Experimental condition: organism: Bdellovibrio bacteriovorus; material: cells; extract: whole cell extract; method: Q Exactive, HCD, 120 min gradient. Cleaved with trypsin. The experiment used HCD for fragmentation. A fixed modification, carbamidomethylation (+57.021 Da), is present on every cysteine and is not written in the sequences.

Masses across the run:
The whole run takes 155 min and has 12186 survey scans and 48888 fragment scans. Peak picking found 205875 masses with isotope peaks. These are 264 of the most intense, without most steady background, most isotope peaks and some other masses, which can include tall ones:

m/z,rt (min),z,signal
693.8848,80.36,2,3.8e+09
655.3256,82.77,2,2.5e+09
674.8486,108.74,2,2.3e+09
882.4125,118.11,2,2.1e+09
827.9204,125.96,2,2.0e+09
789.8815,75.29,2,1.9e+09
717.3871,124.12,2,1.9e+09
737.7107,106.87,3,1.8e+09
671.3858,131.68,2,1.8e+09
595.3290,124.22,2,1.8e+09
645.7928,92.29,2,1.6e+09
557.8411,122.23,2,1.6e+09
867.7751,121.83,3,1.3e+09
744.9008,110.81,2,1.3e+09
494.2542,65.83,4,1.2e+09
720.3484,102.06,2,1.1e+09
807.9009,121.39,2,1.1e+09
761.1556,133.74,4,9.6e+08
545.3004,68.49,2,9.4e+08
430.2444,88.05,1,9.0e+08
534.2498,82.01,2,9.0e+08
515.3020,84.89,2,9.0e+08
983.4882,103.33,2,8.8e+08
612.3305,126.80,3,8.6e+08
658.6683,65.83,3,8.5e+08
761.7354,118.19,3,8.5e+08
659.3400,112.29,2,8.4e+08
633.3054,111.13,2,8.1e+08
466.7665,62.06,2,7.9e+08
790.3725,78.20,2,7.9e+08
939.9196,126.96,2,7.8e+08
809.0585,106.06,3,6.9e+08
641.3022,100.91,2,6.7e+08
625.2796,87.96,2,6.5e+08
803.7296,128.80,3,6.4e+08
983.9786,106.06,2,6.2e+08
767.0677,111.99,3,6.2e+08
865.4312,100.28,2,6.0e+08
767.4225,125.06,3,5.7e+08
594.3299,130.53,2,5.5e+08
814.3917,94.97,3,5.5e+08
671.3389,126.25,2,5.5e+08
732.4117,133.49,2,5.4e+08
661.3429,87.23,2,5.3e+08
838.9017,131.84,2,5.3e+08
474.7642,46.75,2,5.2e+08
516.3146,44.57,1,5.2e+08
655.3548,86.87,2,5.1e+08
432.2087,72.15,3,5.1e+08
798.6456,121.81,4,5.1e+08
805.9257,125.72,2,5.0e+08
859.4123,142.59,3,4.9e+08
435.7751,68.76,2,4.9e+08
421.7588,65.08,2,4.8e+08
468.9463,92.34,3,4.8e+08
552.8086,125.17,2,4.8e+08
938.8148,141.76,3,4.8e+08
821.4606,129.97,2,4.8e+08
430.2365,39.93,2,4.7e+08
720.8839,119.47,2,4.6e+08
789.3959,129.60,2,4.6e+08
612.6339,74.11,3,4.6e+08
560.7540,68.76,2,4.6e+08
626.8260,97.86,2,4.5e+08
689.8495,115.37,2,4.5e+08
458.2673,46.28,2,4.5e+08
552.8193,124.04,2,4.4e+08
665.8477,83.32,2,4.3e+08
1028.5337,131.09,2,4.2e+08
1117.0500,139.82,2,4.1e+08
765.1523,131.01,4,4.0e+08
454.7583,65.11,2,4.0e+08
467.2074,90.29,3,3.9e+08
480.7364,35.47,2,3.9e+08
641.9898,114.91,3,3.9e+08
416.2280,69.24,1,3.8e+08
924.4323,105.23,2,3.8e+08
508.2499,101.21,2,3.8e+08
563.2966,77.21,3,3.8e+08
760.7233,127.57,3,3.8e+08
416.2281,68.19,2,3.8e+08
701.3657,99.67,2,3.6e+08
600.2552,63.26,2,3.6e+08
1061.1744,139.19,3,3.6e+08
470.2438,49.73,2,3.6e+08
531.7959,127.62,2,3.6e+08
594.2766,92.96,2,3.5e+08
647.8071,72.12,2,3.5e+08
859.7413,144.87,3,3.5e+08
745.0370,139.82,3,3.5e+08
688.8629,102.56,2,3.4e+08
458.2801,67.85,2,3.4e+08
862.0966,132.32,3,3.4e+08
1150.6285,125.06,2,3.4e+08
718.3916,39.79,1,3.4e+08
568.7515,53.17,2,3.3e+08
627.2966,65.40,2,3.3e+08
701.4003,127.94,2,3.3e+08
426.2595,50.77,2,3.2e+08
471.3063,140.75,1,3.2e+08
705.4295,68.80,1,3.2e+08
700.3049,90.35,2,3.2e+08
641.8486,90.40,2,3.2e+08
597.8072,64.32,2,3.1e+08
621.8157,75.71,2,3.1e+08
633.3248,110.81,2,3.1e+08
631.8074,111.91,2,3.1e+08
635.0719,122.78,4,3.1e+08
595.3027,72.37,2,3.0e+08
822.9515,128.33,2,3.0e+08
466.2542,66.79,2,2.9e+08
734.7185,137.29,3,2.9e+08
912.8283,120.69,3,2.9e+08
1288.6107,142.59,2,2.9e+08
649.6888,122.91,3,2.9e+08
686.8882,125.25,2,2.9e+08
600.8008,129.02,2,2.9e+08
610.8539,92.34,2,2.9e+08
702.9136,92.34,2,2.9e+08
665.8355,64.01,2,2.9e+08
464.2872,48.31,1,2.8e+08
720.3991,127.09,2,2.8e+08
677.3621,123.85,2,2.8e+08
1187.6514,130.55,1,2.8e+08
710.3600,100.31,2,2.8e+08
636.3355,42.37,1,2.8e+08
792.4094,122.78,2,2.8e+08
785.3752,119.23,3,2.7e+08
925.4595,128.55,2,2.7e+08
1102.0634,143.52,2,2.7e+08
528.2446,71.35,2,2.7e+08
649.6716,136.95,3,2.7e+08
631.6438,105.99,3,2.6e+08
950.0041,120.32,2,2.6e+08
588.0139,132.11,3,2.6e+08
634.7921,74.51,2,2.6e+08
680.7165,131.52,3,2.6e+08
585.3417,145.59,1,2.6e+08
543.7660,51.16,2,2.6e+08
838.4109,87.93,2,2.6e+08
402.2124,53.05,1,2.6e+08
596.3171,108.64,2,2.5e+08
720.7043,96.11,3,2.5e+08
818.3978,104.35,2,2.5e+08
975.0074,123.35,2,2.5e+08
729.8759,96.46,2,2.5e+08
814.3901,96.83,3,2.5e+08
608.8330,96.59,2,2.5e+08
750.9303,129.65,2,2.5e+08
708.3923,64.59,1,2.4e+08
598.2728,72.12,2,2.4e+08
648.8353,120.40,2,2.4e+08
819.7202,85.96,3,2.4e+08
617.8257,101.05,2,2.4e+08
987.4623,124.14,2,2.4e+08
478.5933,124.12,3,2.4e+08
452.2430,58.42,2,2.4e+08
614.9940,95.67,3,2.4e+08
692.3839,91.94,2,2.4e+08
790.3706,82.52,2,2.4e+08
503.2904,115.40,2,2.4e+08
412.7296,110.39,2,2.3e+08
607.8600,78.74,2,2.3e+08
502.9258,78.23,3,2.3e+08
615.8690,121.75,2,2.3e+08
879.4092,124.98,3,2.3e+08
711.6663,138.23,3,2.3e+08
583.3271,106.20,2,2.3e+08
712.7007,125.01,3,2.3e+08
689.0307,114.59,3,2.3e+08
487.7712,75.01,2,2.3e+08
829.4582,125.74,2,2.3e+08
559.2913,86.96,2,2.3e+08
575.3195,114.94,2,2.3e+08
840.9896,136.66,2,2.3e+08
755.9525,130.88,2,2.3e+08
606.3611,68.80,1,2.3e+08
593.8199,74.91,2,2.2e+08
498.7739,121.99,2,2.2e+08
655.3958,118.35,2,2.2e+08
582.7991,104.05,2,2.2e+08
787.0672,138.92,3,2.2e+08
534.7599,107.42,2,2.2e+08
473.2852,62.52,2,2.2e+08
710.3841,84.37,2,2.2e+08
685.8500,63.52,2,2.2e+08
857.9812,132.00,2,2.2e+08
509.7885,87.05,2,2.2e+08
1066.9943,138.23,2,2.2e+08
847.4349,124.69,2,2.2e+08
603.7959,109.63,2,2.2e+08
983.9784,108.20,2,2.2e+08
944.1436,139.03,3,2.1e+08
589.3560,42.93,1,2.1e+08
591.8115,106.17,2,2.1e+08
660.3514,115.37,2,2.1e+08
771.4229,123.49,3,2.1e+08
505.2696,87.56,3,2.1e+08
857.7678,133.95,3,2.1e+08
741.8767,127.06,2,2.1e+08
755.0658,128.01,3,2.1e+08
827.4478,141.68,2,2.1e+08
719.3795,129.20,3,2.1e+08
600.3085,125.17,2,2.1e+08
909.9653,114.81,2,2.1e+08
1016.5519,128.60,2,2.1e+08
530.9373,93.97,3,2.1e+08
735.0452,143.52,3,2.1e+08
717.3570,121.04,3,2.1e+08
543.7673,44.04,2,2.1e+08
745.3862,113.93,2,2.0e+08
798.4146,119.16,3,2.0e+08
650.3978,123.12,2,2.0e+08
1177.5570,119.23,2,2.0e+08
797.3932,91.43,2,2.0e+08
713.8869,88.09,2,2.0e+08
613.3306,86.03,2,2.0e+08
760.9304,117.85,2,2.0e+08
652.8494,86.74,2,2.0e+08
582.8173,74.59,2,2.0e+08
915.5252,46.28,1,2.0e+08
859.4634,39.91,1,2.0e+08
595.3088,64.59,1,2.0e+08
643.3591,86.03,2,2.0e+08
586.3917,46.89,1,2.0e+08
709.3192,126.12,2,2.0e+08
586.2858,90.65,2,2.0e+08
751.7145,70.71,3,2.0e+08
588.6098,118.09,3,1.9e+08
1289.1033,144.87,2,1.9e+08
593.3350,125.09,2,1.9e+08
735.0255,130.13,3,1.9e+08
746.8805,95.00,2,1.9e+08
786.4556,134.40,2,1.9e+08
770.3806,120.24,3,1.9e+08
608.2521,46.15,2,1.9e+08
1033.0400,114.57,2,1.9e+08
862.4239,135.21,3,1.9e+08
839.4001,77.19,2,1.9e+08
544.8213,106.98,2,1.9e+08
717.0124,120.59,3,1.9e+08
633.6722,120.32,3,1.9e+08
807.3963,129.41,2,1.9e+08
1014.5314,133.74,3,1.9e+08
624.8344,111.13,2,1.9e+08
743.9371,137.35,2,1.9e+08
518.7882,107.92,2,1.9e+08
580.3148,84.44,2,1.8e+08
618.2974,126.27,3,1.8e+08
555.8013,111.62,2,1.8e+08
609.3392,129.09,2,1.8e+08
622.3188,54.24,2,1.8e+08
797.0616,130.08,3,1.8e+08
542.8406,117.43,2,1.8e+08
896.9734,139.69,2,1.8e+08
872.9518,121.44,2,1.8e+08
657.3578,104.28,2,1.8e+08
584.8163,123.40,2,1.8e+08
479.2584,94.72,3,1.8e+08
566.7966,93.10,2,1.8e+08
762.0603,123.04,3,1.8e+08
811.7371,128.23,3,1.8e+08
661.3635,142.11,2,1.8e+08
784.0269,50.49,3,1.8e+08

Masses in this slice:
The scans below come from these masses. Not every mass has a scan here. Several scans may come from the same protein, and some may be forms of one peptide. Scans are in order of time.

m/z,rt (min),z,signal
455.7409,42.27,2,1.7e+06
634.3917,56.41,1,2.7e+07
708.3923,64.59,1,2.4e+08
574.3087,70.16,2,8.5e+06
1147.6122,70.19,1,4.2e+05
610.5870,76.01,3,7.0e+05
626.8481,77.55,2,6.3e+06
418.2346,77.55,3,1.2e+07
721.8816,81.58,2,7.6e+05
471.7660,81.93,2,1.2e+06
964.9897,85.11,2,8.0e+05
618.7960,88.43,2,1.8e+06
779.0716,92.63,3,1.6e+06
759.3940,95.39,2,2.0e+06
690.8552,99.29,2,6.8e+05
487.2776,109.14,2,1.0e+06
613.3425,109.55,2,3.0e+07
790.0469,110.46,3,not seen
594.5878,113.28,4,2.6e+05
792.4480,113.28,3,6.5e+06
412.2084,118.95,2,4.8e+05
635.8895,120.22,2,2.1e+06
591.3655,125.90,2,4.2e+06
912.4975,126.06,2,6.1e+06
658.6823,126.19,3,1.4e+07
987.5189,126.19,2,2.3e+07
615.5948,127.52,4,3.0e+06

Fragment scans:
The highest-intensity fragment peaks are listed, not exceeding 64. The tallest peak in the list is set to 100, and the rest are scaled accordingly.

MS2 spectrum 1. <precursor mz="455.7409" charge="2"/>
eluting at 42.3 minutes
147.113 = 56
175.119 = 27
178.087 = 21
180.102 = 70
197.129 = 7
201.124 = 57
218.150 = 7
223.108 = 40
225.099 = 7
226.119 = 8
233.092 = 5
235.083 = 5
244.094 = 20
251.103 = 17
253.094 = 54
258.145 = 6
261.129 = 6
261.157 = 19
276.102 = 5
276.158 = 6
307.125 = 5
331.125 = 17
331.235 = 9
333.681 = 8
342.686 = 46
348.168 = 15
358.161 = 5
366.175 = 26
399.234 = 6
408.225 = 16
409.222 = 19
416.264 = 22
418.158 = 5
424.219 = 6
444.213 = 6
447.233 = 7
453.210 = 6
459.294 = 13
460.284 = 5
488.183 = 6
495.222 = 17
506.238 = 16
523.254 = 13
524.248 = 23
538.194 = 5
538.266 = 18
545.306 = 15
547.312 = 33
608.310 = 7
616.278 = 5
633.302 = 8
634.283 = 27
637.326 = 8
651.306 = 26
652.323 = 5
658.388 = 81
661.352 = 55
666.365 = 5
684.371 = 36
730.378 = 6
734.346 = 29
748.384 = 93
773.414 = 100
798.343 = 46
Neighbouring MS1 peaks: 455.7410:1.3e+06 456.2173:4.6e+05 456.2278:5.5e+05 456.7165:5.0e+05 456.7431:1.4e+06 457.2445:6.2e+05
Peak labels: 175.12: y1 +R | 416.26: y3 +LQ | 545.31: y4 +E | 658.39: y5 +I | 773.41: y6 +D | 253.09: b2 +HD | 366.18: b3 +I | 495.22: b4 +E | 608.31: b5 +L | 399.23: y3-NH3 | 235.08: b2-H2O | 348.17: b3-H2O | 225.10: a2 | 447.23: parent-NH3++ | 358.16: int. DIE
Match: HDIELQR - very high, 99%
From: Zinc protease (Bd3869, Q6MGQ5)

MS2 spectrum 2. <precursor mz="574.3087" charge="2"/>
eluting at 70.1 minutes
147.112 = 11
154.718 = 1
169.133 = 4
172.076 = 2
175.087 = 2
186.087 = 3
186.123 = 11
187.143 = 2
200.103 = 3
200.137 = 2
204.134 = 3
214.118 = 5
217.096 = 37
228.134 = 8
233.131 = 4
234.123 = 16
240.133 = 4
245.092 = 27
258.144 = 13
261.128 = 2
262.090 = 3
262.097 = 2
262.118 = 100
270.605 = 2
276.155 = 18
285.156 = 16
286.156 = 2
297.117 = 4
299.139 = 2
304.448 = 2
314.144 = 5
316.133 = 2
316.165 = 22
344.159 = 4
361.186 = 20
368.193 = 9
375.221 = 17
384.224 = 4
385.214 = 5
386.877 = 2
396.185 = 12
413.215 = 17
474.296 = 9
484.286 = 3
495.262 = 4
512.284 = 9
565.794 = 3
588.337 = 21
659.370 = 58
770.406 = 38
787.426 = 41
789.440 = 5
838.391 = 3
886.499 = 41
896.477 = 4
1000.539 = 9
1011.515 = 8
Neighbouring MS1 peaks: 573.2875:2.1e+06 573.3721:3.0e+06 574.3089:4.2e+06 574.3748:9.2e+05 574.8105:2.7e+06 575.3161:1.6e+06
Peak labels: 147.11: y1 +K | 276.16: y2 +E | 375.22: y3 +V | 588.34: y5 +NV | 659.37: y6 +A | 787.43: y7 +Q | 886.50: y8 +V | 1000.54: y9 +N | 262.12: b2 +FN | 361.19: b3 +V | 258.14: y2-H2O | 286.16: y5-NH3++ | 770.41: y7-NH3 | 385.21: y7-H2O++ | 245.09: b2-NH3 | 344.16: b3-NH3 | 234.12: a2 | 565.79: parent-NH3++ | 186.09: int. AN | 186.12: int. NV-CO | 200.10: int. QA | 200.14: int. VQ-CO | 214.12: int. NV | 228.13: int. VQ | 285.16: int. ANV | 314.14: int. QAN | 384.22: int. ANVV | 413.22: int. NVQA
Match: FNVQANVVEK - very high, 99%
From: CDP-diacylglycerol--serine O-phosphatidyltransferase (pssA, Q6MQI3)

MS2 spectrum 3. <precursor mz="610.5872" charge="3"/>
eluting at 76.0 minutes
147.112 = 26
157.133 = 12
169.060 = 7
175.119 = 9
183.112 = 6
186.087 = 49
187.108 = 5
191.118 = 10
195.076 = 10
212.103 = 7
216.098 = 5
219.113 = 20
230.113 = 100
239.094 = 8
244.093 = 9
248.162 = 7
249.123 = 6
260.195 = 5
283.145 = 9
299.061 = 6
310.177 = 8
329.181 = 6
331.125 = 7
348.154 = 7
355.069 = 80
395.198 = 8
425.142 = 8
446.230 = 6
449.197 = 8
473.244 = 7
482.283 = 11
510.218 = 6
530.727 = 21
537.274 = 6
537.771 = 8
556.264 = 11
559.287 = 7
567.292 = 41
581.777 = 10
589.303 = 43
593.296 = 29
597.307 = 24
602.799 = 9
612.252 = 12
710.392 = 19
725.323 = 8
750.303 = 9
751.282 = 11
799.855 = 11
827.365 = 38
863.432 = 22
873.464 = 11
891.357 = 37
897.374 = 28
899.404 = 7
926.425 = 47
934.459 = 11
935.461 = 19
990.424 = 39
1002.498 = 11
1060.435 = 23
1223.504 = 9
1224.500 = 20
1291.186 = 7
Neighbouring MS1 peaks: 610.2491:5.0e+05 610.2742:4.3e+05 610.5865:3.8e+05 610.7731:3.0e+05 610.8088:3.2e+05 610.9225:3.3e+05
Peak labels: 147.11: y1 +K | 310.18: y2 +Y | 473.24: y3 +Y | 725.32: y5 +HD | 897.37: y7 +GD | 449.20: y7++ | 1060.44: y8 +Y | 530.73: y8++ | 1223.50: y9 +Y | 612.25: y9++ | 750.30: y11++ +EF | 216.10: b3 +AGS | 751.28: b13-H2O++ | 1224.50: y9 M+1
Match: AGSNEFYYGDHDYYK selected as M+1 - very high, 98%
From: Zinc protease (Bd3869, Q6MGQ5)

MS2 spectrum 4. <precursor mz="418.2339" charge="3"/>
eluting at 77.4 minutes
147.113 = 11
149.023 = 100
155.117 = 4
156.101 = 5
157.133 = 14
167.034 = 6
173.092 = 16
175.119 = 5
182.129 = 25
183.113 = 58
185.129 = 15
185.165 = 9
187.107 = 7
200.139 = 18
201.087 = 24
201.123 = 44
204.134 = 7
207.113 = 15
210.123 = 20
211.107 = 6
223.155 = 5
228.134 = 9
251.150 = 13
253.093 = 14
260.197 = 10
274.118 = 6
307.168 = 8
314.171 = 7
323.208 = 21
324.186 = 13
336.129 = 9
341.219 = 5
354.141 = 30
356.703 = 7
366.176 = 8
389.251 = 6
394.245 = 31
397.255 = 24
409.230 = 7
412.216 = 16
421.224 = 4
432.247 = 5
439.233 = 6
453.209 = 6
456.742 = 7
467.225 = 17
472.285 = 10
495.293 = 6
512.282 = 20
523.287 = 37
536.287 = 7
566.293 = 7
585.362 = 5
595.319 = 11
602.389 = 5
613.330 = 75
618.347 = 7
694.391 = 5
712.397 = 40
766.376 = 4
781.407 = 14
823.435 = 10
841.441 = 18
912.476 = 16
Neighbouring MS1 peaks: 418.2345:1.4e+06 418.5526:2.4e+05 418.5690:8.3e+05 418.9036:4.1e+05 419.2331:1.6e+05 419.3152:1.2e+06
Peak labels: 147.11: y1 +K | 260.20: y2 +L | 397.26: y3 +H | 512.28: y4 +D | 613.33: y5 +T | 307.17: y5++ | 712.40: y6 +V | 356.70: y6++ | 841.44: y7 +E | 421.22: y7++ | 912.48: y8 +A | 456.74: y8++ | 228.13: b2 +QV | 341.22: b3 +L | 595.32: y5-H2O | 694.39: y6-H2O | 823.44: y7-H2O | 412.22: y7-H2O++ | 210.12: b2-H2O | 211.11: b2-NH3 | 323.21: b3-H2O | 394.25: b4-H2O | 523.29: b5-H2O | 200.14: a2 | 157.13: int. LA-CO | 173.09: int. AE-CO | 183.11: int. VT-H2O | 185.13: int. LA | 201.09: int. AE | 201.12: int. VT | 223.16: int. HL-CO | 251.15: int. HL | 253.09: int. DH | 314.17: int. LAE | 336.13: int. TDH-H2O | 354.14: int. TDH | 366.18: int. DHL | 453.21: int. VTDH | 467.23: int. TDHL
Match: QVLAEVTDHLK - very high, 99%
From: Alanine--tRNA ligase (alaS, P61698)

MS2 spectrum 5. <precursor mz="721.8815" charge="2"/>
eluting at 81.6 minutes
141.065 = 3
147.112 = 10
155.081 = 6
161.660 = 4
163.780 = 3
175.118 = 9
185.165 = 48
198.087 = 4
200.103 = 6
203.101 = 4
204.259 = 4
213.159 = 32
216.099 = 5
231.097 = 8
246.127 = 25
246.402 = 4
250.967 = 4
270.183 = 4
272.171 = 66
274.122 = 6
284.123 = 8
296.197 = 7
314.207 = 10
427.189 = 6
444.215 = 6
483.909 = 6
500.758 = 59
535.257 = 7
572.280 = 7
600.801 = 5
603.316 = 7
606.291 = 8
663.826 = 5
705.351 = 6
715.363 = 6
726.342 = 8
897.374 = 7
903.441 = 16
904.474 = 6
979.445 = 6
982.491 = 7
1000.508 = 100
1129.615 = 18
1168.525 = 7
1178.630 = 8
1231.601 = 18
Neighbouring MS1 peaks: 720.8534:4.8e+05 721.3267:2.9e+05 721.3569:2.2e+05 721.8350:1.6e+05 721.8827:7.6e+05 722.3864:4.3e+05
Peak labels: 147.11: y1 +K | 535.26: y4 +EMQ | 606.29: y5 +A | 705.35: y6 +V | 1000.51: y9 +PPT | 500.76: y9++ | 213.16: b2 +IV | 314.21: b3 +T | 982.49: y9-H2O | 296.20: b3-H2O | 185.17: a2 | 203.10: int. TE-CO | 231.10: int. TE
Match: IVTEPPTVAEMQK - very high, 99%
From: Zinc protease (Bd3869, Q6MGQ5)

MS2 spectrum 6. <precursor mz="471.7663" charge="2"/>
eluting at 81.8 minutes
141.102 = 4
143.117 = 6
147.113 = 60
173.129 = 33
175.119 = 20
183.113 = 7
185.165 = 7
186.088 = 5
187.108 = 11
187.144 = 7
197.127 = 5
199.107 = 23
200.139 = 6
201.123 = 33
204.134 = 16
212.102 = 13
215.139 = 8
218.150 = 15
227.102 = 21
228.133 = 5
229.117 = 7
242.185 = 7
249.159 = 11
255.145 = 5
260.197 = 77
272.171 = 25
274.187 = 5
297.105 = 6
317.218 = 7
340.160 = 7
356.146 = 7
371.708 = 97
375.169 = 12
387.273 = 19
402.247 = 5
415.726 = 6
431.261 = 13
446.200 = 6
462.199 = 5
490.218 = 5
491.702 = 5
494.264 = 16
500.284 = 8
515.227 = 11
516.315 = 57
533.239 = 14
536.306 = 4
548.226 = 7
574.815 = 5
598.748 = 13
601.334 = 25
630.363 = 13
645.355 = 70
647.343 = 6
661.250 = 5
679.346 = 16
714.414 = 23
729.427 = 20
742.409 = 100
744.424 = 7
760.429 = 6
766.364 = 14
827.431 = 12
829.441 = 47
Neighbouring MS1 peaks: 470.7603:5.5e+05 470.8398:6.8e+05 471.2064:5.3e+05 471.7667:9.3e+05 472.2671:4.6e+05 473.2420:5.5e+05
Peak labels: 175.12: y1 +R | 274.19: y2 +V | 387.27: y3 +L | 516.32: y4 +E | 645.36: y5 +E | 742.41: y6 +P | 371.71: y6++ | 829.44: y7 +S | 201.12: b2 +IS | 183.11: b2-H2O | 173.13: a2 | 199.11: int. PE-CO | 227.10: int. PE | 356.15: int. PEE
Match: ISPEELVR - very high, 99%
From: Zinc protease (Bd3869, Q6MGQ5)

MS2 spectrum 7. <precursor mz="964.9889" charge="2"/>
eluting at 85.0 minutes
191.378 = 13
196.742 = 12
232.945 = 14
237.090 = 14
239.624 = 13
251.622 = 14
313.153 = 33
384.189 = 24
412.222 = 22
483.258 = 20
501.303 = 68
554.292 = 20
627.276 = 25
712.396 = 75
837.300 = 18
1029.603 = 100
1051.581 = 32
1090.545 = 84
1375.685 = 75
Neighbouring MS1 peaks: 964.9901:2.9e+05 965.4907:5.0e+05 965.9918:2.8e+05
Peak labels: 501.30: y5 | 712.40: y7 +PN | 1090.55: y11 | 1375.69: y14 +GDL | 412.22: b5 | 483.26: b6 +A | 554.29: b7 +A | 313.15: int. PSGA | 384.19: int. PSGAA
Match: VPSGAAAGDLGGTYPNPSVAK - high, 90%
From: Putative cell wall surface anchor family protein (Bd3267, Q6MIA0)

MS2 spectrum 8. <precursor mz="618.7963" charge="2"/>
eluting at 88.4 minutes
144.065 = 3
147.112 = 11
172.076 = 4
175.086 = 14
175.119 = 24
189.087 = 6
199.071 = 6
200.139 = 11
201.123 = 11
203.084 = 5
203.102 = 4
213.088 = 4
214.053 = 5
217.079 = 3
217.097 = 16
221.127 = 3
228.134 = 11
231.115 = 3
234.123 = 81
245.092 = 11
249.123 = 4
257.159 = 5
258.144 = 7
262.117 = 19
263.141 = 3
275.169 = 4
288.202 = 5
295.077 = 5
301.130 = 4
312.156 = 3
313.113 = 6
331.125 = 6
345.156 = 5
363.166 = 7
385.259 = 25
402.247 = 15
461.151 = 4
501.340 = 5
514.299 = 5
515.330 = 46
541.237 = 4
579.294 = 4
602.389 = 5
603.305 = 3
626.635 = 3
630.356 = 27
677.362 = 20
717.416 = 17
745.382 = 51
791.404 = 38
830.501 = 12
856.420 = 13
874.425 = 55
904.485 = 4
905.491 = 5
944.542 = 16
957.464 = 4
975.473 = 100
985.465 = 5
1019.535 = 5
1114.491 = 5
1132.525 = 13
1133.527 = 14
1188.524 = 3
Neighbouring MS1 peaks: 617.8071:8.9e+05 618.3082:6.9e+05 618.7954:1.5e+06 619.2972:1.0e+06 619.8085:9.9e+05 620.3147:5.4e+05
Peak labels: 175.12: y1 +R | 288.20: y2 +L | 402.25: y3 +N | 515.33: y4 +I | 630.36: y5 +D | 745.38: y6 +D | 874.43: y7 +E | 975.47: y8 +T | 262.12: b2 +NF | 363.17: b3 +T | 856.42: y7-H2O | 957.46: y8-H2O | 245.09: b2-NH3 | 345.16: b3-H2O | 234.12: a2 | 200.14: int. IN-CO | 221.13: int. FT-CO | 228.13: int. IN | 249.12: int. FT | 461.15: int. TEDD
Match: NFTEDDINLR - very high, 99%
From: Zinc protease (Bd3869, Q6MGQ5)
Another precursor seems to contribute: DTNLNYEPLR, 2+, precursor 617.81. Ions: 331.13: b3 | 514.30: y4 | 677.36: y5 | 791.40: y6 | 904.49: y7

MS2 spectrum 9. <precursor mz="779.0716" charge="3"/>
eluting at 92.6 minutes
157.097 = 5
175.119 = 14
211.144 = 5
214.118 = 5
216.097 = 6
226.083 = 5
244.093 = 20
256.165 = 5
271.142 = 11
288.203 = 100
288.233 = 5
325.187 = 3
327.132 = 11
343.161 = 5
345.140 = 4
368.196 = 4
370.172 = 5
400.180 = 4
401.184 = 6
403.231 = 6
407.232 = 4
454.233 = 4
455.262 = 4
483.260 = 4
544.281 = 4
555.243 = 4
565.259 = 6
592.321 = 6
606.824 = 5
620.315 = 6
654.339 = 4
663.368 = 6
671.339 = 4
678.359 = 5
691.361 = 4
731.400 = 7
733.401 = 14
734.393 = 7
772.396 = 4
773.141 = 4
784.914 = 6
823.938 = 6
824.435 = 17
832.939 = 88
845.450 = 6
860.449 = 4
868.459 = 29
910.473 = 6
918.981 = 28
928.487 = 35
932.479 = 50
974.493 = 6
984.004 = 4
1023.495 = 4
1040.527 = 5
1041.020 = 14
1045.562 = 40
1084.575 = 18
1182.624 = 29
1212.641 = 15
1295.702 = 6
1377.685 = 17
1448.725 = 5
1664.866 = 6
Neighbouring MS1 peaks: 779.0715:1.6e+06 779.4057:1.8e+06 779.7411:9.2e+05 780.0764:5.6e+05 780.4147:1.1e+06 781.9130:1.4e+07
Peak labels: 175.12: y1 +R | 288.20: y2 +L | 403.23: y3 +D | 731.40: y7 | 845.45: y8 +N | 932.48: y9 +S | 1045.56: y10 +L | 1182.62: y11 +H | 1295.70: y12 +L | 1664.87: y16 | 832.94: y16++ | 868.46: y17++ +A | 918.98: y18++ +T | 1040.53: y20++ +NE | 157.10: b2 +VG | 256.17: b3 +V | 671.34: b7 | 823.94: y16-H2O++ | 824.44: y16-NH3++ | 910.47: y18-NH3++ | 974.49: y19-H2O++ | 214.12: int. VN | 216.10: int. NT | 226.08: int. NE-H2O | 244.09: int. NE | 271.14: int. GVN | 327.13: int. NET-H2O | 343.16: int. VNE | 345.14: int. NET | 370.17: int. PTGN | 400.18: int. GVNE | 620.32: int. PTGNLH
Match: VGVNETAPTGNLHLSNTGAVDLR - very high, 99%
From: Putative cell wall surface anchor family protein (Bd3267, Q6MIA0)

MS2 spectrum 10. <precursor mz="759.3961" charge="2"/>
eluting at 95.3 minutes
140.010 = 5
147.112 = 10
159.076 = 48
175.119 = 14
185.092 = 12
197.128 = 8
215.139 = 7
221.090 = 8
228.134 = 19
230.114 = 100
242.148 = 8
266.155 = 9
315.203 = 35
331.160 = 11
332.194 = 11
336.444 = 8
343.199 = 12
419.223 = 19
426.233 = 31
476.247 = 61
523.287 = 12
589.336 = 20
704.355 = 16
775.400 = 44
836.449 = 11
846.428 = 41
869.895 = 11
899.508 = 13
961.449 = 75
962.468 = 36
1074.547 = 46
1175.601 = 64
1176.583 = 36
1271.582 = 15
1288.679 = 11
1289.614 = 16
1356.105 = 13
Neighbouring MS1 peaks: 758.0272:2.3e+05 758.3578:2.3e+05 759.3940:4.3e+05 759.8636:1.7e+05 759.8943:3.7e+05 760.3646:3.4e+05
Peak labels: 147.11: y1 +K | 332.19: y4 +GAG | 419.22: y5 +S | 476.25: y6 +G | 589.34: y7 +I | 704.36: y8 +D | 775.40: y9 +A | 846.43: y10 +A | 961.45: y11 +D | 1074.55: y12 +L | 1175.60: y13 +T | 1288.68: y14 +I | 159.08: b2 +TG | 230.11: b3 +A | 343.20: b4 +I | 426.23: b5-H2O | 315.20: a4 | 197.13: int. IT-H2O | 215.14: int. IT | 242.15: int. GAI
Match: TGAITLDAADIGSGAGK - very high, 99%
From: Putative cell wall surface anchor family protein (Bd3267, Q6MIA0)

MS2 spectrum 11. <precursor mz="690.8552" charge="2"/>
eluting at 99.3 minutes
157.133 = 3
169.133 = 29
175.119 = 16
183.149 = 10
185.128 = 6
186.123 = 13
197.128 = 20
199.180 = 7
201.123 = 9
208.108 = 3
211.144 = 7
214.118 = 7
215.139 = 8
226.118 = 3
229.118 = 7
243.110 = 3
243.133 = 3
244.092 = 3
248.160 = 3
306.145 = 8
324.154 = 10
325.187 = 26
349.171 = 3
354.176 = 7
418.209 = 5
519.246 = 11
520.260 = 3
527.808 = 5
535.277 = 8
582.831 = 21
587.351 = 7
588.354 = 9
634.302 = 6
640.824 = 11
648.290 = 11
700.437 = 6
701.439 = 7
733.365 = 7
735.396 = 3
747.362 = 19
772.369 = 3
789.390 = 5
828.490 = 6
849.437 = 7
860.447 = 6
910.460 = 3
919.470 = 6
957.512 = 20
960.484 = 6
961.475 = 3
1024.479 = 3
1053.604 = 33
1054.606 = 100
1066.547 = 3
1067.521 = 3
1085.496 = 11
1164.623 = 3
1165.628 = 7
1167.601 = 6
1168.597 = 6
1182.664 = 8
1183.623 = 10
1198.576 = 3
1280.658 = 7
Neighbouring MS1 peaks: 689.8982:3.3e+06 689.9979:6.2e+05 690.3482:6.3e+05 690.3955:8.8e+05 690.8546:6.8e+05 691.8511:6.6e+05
Peak labels: 248.16: y2 +TK | 634.30: y6 | 733.37: y7 +V | 1066.55: y10 +FSV | 1167.60: y11 +T | 214.12: b2 +NV | 919.47: b9 | 186.12: a2 | 1168.60: y11 M+1
Match: NVTFSVVGDVDTK - high, 90%
From: Zinc protease (Bd3869, Q6MGQ5)
Another precursor seems to contribute: TGFVAANQPPEPIVETGADR, 3+, precursor 690.35. Ions: 175.12: y1 | 306.15: b3 | 648.29: y6 | 747.36: y7 | 789.39: b8 | 860.45: y8

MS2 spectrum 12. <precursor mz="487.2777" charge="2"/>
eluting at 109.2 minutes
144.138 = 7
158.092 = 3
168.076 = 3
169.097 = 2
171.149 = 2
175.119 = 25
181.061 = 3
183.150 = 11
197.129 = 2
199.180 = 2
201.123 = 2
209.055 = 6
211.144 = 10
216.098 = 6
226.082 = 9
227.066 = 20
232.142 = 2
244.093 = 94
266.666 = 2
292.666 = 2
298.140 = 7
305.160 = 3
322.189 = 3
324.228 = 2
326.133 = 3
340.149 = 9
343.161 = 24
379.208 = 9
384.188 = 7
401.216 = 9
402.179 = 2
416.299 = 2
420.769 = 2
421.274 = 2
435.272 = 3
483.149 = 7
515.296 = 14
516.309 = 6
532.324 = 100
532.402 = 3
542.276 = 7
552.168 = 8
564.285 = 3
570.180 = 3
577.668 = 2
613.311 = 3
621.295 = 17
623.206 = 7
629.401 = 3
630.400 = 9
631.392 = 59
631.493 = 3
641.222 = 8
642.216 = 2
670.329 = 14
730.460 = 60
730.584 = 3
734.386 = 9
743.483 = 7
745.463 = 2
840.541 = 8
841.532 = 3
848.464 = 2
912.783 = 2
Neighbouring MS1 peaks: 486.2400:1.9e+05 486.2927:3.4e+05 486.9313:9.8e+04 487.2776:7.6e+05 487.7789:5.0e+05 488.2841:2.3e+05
Peak labels: 175.12: y1 +R | 322.19: y2 +F | 435.27: y3 +L | 532.32: y4 +P | 266.67: y4++ | 631.39: y5 +V | 730.46: y6 +V | 244.09: b2 +DQ | 343.16: b3 +V | 158.09: y1-NH3 | 305.16: y2-NH3 | 515.30: y4-NH3 | 226.08: b2-H2O | 227.07: b2-NH3 | 326.13: b3-NH3 | 216.10: a2 | 183.15: int. PL-CO | 197.13: int. VP | 211.14: int. PL
Match: DQVVPLFR - very high, 99%
From: Hypothetical membrane spanning protein (Bd1208, Q6MNN6)

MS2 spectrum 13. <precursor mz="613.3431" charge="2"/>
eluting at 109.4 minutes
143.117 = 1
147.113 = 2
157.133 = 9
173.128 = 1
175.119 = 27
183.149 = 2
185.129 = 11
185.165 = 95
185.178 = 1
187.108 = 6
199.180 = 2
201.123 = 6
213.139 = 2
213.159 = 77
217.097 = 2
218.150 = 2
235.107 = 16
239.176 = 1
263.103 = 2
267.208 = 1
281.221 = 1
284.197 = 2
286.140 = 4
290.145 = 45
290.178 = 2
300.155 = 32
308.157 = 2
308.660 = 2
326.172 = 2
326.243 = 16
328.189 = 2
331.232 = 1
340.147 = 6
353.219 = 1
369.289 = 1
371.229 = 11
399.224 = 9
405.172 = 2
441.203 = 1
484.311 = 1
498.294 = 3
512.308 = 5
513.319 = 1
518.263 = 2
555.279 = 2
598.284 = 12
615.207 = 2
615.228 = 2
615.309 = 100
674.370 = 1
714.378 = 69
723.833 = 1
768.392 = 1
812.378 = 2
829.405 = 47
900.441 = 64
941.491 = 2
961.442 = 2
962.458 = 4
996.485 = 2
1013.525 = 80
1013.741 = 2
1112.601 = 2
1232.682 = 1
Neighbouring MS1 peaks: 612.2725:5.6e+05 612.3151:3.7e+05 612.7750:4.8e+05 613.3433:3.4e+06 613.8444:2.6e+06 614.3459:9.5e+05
Peak labels: 175.12: y1 +R | 290.15: y2 +D | 405.17: y3 +D | 615.31: y5 +PL | 308.16: y5++ | 714.38: y6 +V | 829.41: y7 +D | 900.44: y8 +A | 1013.53: y9 +L | 1112.60: y10 +V | 213.16: b2 +LV | 326.24: b3 +L | 512.31: b5 +AD | 598.28: y5-NH3 | 812.38: y7-NH3 | 185.17: a2 | 484.31: a5 | 157.13: int. LA-CO | 185.13: int. LA | 284.20: int. VLA | 286.14: int. ADV | 300.16: int. LAD | 326.17: int. PLD | 399.22: int. VLAD
Match: LVLADVPLDDR - very high, 99%
From: Alanine--tRNA ligase (alaS, P61698)

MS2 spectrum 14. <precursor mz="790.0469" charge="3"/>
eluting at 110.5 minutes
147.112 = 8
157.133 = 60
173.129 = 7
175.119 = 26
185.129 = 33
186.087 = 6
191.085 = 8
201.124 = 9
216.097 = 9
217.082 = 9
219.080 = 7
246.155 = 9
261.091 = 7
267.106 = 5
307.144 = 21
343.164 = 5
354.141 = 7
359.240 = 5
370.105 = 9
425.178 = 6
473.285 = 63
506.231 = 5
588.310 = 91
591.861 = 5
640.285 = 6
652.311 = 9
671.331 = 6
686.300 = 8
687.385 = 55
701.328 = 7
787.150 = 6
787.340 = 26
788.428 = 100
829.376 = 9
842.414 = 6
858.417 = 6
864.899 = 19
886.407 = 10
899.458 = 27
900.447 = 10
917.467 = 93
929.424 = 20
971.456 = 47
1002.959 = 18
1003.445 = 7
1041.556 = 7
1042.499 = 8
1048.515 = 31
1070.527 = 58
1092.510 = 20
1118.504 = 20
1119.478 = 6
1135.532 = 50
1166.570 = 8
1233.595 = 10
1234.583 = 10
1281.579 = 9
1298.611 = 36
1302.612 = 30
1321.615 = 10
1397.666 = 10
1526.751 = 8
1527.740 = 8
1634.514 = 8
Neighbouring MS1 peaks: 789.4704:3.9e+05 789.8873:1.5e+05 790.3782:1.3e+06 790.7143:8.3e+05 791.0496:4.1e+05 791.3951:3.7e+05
Peak labels: 175.12: y1 +R | 246.16: y2 +A | 359.24: y3 +I | 473.29: y4 +N | 588.31: y5 +D | 687.39: y6 +V | 788.43: y7 +T | 917.47: y8 +E | 1048.52: y9 +M | 1135.53: y10 +S | 1298.61: y11 +Y | 1397.67: y12 +V | 1092.51: y19++ | 185.13: b2 +AI | 842.41: b8 | 971.46: b9 +E | 1070.53: b10 +V | 1233.60: b11 +Y | 899.46: y8-H2O | 900.45: y8-NH3 | 1118.50: y10-NH3 | 1281.58: y11-NH3 | 1302.61: b12-H2O | 652.31: b12-NH3++ | 157.13: a2 | 173.13: int. TV-CO | 191.09: int. SM-CO | 201.12: int. TV | 216.10: int. TN | 219.08: int. SM | 261.09: int. ME | 343.16: int. DNI | 354.14: int. SHE | 425.18: int. ASHE
Match: AITNFASHEVYSMETVDNIAR - very high, 99%
From: Zinc protease (Bd3869, Q6MGQ5)

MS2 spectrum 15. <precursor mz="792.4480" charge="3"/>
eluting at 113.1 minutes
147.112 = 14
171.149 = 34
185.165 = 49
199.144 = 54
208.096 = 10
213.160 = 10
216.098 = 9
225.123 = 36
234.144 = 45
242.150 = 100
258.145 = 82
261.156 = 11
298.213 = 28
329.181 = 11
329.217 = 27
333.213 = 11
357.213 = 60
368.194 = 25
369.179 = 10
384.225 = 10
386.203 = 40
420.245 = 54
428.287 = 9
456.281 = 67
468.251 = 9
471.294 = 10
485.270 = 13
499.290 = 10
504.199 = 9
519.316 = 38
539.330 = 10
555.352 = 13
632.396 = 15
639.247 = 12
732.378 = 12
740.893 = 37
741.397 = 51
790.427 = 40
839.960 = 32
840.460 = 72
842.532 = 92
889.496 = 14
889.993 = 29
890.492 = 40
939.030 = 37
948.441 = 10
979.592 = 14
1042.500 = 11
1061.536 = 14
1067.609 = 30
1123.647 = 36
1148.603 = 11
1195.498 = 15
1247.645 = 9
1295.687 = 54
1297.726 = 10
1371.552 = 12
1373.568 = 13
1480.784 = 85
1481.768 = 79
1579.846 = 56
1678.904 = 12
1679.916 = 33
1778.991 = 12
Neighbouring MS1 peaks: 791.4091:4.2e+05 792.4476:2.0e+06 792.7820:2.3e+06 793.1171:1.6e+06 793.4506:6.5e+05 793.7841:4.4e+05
Peak labels: 147.11: y1 +K | 234.14: y2 +S | 333.21: y3 +V | 420.25: y4 +S | 519.32: y5 +V | 632.40: y6 +I | 842.53: y8 +PI | 979.59: y9 +H | 1123.65: y11 +GS | 1295.69: y13 +GD | 1480.78: y15 +GQ | 740.89: y15++ | 1579.85: y16 +V | 790.43: y16++ | 1678.90: y17 +V | 839.96: y17++ | 889.50: y18++ +V | 939.03: y19++ +V | 1067.61: y22++ +SGI | 242.15: b2 +IQ | 329.18: b3 +S | 386.20: b4 +G | 499.29: b5 +I | 732.38: y15-NH3++ | 225.12: b2-NH3 | 368.19: b4-H2O | 369.18: b4-NH3 | 471.29: a5 | 171.15: int. VV-CO | 185.17: int. IV-CO | 199.14: int. VV | 213.16: int. IV | 216.10: int. QS | 258.15: int. SGI | 298.21: int. VVV | 357.21: int. SGIV | 384.23: int. VVGQ | 741.40: y15++ M+1 | 889.99: y18++ M+1 | 890.49: y18++ M+2
Match: IQSGIVVVVGQGDGSHPIIVSVSK - very high, 99%
From: Alanine--tRNA ligase (alaS, P61698)

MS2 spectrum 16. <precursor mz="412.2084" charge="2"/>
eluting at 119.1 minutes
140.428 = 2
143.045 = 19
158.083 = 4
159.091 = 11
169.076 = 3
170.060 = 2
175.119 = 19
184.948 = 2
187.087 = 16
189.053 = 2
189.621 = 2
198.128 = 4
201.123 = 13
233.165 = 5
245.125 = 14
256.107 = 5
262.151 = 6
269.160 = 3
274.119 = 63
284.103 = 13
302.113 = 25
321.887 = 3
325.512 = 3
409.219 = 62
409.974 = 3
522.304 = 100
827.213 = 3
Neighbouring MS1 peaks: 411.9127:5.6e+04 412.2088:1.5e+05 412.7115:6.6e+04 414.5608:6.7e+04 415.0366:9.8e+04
Peak labels: 175.12: y1 +R | 409.22: y3 +SF | 522.30: y4 +L | 302.11: b3 +GPM[+15.9949] | 284.10: b3-H2O | 274.12: a3 | 201.12: int. LS
Match: GPM[+15.9949]LSFR - very low, 20% / DNALFSR selected as M+1 - very low, 15%
More than one peptide fits the precursor and some of the fragments.
From: Serine esterase (AZI87_03555, A0A162GJZ7), if the peptide is right

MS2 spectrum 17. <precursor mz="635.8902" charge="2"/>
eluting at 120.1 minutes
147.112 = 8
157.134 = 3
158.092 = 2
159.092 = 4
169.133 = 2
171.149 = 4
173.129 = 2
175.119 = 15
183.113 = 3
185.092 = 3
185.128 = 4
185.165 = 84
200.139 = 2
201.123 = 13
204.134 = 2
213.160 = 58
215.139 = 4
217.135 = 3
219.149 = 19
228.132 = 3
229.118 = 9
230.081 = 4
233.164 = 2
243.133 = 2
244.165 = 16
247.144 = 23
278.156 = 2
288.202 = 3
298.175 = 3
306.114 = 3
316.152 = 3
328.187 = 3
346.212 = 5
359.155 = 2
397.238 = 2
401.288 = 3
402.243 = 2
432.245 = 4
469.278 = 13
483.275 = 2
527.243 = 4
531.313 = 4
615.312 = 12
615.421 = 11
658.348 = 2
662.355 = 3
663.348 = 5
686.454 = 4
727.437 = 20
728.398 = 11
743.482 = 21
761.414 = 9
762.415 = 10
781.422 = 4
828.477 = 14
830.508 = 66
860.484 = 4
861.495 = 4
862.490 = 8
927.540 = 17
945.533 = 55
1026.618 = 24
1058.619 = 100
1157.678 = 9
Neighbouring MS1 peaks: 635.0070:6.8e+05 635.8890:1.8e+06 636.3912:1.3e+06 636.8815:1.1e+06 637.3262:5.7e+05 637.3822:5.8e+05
Peak labels: 175.12: y1 +R | 288.20: y2 +I | 401.29: y3 +L | 615.42: y5 +TL | 686.45: y6 +A | 743.48: y7 +G | 830.51: y8 +S | 945.53: y9 +D | 1058.62: y10 +L | 1157.68: y11 +V | 213.16: b2 +IV | 158.09: y1-NH3 | 185.17: a2 | 201.12: int. LD-CO | 215.14: int. TL | 229.12: int. LD | 316.15: int. LDS | 328.19: int. VLD
Match: IVLDSGATLLIR - very high, 99%
From: Zinc protease (Bd3869, Q6MGQ5)

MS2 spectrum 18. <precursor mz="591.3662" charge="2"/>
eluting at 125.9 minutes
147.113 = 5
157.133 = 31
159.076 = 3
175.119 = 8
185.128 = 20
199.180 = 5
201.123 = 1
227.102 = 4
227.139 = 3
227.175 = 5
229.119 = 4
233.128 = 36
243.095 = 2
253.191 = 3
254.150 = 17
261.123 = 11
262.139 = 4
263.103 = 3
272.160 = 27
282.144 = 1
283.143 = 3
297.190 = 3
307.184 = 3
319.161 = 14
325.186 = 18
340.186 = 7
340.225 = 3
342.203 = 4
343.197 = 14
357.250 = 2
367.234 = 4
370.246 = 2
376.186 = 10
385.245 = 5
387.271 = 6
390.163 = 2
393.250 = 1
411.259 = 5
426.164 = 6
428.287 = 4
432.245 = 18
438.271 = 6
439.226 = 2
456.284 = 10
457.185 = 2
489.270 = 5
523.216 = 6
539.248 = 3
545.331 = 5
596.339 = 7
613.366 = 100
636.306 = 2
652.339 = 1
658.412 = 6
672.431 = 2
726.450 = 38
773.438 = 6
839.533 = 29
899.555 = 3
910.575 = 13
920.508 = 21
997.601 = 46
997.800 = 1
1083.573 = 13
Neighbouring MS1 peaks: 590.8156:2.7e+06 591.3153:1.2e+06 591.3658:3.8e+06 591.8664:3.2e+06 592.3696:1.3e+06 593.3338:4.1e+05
Peak labels: 175.12: y1 +R | 387.27: y3 +LV | 613.37: y5 +PE | 307.18: y5++ | 726.45: y6 +I | 839.53: y7 +L | 910.58: y8 +A | 997.60: y9 +S | 185.13: b2 +AL | 272.16: b3 +S | 343.20: b4 +A | 456.28: b5 +L | 370.25: y3-NH3 | 596.34: y5-NH3 | 254.15: b3-H2O | 325.19: b4-H2O | 438.27: b5-H2O | 157.13: a2 | 428.29: a5 | 159.08: int. SA | 199.18: int. LI-CO | 201.12: int. LS | 227.10: int. PE | 227.18: int. LI | 340.19: int. IPE | 342.20: int. ELV | 385.25: int. LSAL
Match: ALSALIPELVR - very high, 99%
From: Zinc protease (Bd3869, Q6MGQ5)

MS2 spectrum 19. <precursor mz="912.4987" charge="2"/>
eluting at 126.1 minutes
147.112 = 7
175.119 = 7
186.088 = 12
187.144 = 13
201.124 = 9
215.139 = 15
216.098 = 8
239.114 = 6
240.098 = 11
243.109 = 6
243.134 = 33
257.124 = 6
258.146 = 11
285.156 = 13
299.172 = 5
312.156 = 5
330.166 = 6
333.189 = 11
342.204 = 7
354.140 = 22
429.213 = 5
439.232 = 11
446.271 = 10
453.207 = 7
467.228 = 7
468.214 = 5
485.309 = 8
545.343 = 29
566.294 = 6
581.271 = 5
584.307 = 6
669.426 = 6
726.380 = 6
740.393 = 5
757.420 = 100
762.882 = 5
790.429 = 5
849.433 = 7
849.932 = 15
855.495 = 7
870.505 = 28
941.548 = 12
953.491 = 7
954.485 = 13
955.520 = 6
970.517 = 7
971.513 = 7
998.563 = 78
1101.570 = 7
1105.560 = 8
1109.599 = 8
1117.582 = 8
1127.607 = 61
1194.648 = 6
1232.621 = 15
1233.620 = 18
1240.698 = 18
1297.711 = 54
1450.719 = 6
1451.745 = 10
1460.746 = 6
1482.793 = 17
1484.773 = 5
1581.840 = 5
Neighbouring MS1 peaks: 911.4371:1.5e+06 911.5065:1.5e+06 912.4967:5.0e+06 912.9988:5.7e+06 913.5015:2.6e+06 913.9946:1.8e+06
Peak labels: 175.12: y1 +R | 333.19: y3 +AS | 446.27: y4 +I | 545.34: y5 +V | 757.42: y7 +PD | 870.51: y8 +I | 941.55: y9 +A | 998.56: y10 +G | 1127.61: y11 +E | 1240.70: y12 +L | 1297.71: y13 +G | 1482.79: y15 +GQ | 1581.84: y16 +V | 243.13: b2 +IE | 342.20: b3 +V | 584.31: b6 +GQG | 954.49: b10 | 740.39: y7-NH3 | 1109.60: y11-H2O | 566.29: b6-H2O | 215.14: a2 | 186.09: int. GQ | 243.11: int. GQG | 285.16: int. VGQ | 299.17: int. QGL | 312.16: int. PDV
Match: IEVGQGLEGAIPDVIASR - very high, 99%
From: Hypothetical membrane spanning protein (Bd1208, Q6MNN6)

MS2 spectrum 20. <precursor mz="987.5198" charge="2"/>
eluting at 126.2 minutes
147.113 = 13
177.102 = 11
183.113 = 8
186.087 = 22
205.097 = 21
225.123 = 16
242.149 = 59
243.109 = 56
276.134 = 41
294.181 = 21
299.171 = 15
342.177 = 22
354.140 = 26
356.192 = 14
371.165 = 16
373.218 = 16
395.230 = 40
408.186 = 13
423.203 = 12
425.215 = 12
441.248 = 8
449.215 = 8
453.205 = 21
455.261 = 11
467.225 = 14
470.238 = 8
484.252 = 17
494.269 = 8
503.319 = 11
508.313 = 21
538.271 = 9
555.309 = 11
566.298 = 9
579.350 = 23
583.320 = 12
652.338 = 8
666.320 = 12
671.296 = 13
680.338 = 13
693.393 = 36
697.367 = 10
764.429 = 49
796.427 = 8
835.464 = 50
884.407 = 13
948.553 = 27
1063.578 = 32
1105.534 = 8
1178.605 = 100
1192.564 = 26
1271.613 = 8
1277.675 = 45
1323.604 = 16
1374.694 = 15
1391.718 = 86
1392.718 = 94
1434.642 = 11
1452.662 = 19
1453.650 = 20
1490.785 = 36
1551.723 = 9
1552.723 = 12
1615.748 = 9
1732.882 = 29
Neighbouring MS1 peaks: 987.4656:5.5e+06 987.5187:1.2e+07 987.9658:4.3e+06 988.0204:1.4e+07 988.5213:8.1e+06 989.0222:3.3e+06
Peak labels: 147.11: y1 +K | 294.18: y2 +F | 395.23: y3 +T | 508.31: y4 +L | 579.35: y5 +A | 693.39: y6 +N | 764.43: y7 +A | 835.46: y8 +A | 948.55: y9 +L | 1063.58: y10 +D | 1178.61: y11 +D | 1277.68: y12 +V | 1391.72: y13 +N | 1490.79: y14 +V | 1732.88: y17 +GGQ | 242.15: b2 +LQ | 299.17: b3 +G | 356.19: b4 +G | 484.25: b5 +Q | 583.32: b6 +V | 697.37: b7 +N | 796.43: b8 +V | 1374.69: y13-NH3 | 225.12: b2-NH3 | 467.23: b5-NH3 | 566.30: b6-NH3 | 680.34: b7-NH3 | 186.09: int. QG | 243.11: int. QGG | 342.18: int. QVN | 371.17: int. QGGQ | 441.25: int. QVNV | 1392.72: y13 M+1
Match: LQGGQVNVDDLAANALTFK - very high, 99%
From: Alanine--tRNA ligase (alaS, P61698)
Another precursor seems to contribute: GFAFVEMSTDDEAATAIAK, 2+, precursor 987.46. Ions: 205.10: b2 | 276.13: b3 | 423.20: b4 | 503.32: y5 | 1105.53: y11 | 1192.56: y12 | 1323.60: y13 | 1551.72: y15

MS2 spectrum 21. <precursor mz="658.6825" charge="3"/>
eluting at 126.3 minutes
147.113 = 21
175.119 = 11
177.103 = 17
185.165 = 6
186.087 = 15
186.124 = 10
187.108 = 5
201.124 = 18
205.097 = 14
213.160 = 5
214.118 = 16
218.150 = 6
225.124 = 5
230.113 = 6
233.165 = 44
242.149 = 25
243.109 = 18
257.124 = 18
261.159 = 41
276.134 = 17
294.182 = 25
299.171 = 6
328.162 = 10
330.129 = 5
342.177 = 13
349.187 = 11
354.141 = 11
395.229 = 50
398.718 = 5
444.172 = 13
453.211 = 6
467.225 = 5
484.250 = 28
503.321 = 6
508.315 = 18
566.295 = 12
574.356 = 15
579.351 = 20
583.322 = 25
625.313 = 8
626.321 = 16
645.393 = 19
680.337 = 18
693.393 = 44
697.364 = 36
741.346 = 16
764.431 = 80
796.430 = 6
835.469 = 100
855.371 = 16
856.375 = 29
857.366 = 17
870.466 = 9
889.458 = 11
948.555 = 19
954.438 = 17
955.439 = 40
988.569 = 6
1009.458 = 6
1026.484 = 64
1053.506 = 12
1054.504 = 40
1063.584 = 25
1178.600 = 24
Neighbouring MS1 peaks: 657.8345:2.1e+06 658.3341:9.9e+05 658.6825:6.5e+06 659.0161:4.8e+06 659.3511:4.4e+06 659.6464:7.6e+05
Same neutral mass as scan 20, at another charge and at about the same time. Shared peaks include scan 20's y4, y5, y6, y7, y8, y9, y10 and y11.
Peak labels: 147.11: y1 +K | 294.18: y2 +F | 395.23: y3 +T | 508.32: y4 +L | 579.35: y5 +A | 693.39: y6 +N | 764.43: y7 +A | 835.47: y8 +A | 948.56: y9 +L | 1063.58: y10 +D | 1178.60: y11 +D | 242.15: b2 +LQ | 299.17: b3 +G | 484.25: b5 +GQ | 583.32: b6 +V | 697.36: b7 +N | 796.43: b8 +V | 1026.48: b10 +DD | 225.12: b2-NH3 | 467.23: b5-NH3 | 566.30: b6-NH3 | 680.34: b7-NH3 | 1009.46: b10-NH3 | 186.09: int. QG | 186.12: int. VN-CO | 214.12: int. VN | 243.11: int. QGG | 257.12: int. AAN | 328.16: int. AANA | 330.13: int. VDD | 342.18: int. QVN | 444.17: int. NVDD
Match: LQGGQVNVDDLAANALTFK - very high, 99%
From: Alanine--tRNA ligase (alaS, P61698)

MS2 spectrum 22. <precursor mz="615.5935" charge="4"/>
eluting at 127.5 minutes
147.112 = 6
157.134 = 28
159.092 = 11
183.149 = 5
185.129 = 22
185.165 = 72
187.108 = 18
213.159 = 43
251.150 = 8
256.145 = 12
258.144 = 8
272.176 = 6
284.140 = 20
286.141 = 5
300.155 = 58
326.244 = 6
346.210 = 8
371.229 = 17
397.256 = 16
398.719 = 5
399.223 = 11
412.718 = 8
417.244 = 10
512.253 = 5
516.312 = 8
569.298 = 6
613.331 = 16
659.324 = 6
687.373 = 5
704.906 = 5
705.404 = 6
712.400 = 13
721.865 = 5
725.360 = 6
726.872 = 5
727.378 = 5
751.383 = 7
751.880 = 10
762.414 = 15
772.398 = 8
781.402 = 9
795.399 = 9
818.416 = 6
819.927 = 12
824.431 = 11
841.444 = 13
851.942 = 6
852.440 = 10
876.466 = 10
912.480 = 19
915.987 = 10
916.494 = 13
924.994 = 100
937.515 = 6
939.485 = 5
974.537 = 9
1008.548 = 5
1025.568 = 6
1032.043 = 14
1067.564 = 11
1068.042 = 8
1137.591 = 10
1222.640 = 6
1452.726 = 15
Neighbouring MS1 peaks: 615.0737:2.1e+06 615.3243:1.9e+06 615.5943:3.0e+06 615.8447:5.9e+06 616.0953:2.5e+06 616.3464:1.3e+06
Compared with scan 4, this peptide measures about 1206.67 Da heavier. The peaks in common include that scan's y1, y3, y5, y6, y7 and y8.
Peak labels: 147.11: y1 +K | 397.26: y3 +HL | 613.33: y5 +TD | 712.40: y6 +V | 841.44: y7 +E | 912.48: y8 +A | 1025.57: y9 +L | 704.91: y12++ +RQV | 762.41: y13++ +D | 819.93: y14++ +D | 876.47: y15++ +L | 924.99: y16++ +P | 1067.56: y19++ +ADV | 213.16: b2 +LV | 326.24: b3 +L | 974.54: b18++ | 1032.04: b19++ +D | 1008.55: y9-NH3 | 915.99: y16-H2O++ | 916.49: y16-NH3++ | 185.17: a2 | 157.13: int. LA-CO | 185.13: int. LA | 251.15: int. HL | 286.14: int. ADV | 300.16: int. LAD | 399.22: int. VLAD | 725.36: int. PLDDRQ | 705.40: y12++ M+1
Match: LVLADVPLDDRQVLAEVTDHLK - very high, 99%
From: Alanine--tRNA ligase (alaS, P61698)

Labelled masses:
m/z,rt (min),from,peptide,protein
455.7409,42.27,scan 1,HDIELQR,Zinc protease (Q6MGQ5)
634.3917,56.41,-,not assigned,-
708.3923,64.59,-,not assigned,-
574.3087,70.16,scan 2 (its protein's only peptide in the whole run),FNVQANVVEK,pssA (rests on one peptide)
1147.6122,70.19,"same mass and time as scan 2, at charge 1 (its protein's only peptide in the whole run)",FNVQANVVEK,pssA (rests on one peptide)
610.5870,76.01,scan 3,AGSNEFYYGDHDYYK selected as M+1,Zinc protease (Q6MGQ5)
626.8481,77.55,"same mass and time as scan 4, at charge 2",QVLAEVTDHLK,alaS
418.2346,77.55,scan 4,QVLAEVTDHLK,alaS
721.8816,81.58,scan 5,IVTEPPTVAEMQK,Zinc protease (Q6MGQ5)
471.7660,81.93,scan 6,ISPEELVR,Zinc protease (Q6MGQ5)
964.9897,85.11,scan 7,VPSGAAAGDLGGTYPNPSVAK,Putative cell wall surface anchor family protein (Q6MIA0)
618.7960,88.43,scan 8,NFTEDDINLR,Zinc protease (Q6MGQ5)
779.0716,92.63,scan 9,VGVNETAPTGNLHLSNTGAVDLR,Putative cell wall surface anchor family protein (Q6MIA0)
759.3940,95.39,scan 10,TGAITLDAADIGSGAGK,Putative cell wall surface anchor family protein (Q6MIA0)
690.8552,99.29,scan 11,NVTFSVVGDVDTK,Zinc protease (Q6MGQ5)
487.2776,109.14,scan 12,DQVVPLFR,Hypothetical membrane spanning protein (Q6MNN6)
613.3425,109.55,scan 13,LVLADVPLDDR,alaS
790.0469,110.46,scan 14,AITNFASHEVYSMETVDNIAR,Zinc protease (Q6MGQ5)
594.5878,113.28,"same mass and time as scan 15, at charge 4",IQSGIVVVVGQGDGSHPIIVSVSK,alaS
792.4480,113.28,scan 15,IQSGIVVVVGQGDGSHPIIVSVSK,alaS
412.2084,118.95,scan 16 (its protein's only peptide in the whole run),GPM[+15.9949]LSFR (only a guess),"Serine esterase (A0A162GJZ7), if the peptide is right (rests on one peptide)"
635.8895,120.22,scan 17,IVLDSGATLLIR,Zinc protease (Q6MGQ5)
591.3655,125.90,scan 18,ALSALIPELVR,Zinc protease (Q6MGQ5)
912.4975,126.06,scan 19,IEVGQGLEGAIPDVIASR,Hypothetical membrane spanning protein (Q6MNN6)
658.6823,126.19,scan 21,LQGGQVNVDDLAANALTFK,alaS
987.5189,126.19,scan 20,LQGGQVNVDDLAANALTFK,alaS
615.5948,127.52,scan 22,LVLADVPLDDRQVLAEVTDHLK,alaS

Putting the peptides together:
- Scans 1, 3, 5, 6, 8, 11, 14, 17 and 18: 9 peptides of Zinc protease (Bd3869, Q6MGQ5). These scans cover residues 314-358, 360-374, 463-474, 516-525, 641-653, 786-793 and 802-808 of its 868 residues.
- Scans 4, 13, 15, 20, 21 and 22: 5 peptides of Alanine--tRNA ligase (alaS, P61698). These scans cover residues 780-798, 807-828 and 831-854 of its 907 residues.
- Scans 7, 9 and 10: 3 peptides of Putative cell wall surface anchor family protein (Bd3267, Q6MIA0). These scans cover residues 246-266, 469-485 and 934-956 of its 1507 residues.
- Scans 12 and 19: 2 peptides of Hypothetical membrane spanning protein (Bd1208, Q6MNN6). These scans cover residues 110-127 and 131-138 of its 251 residues.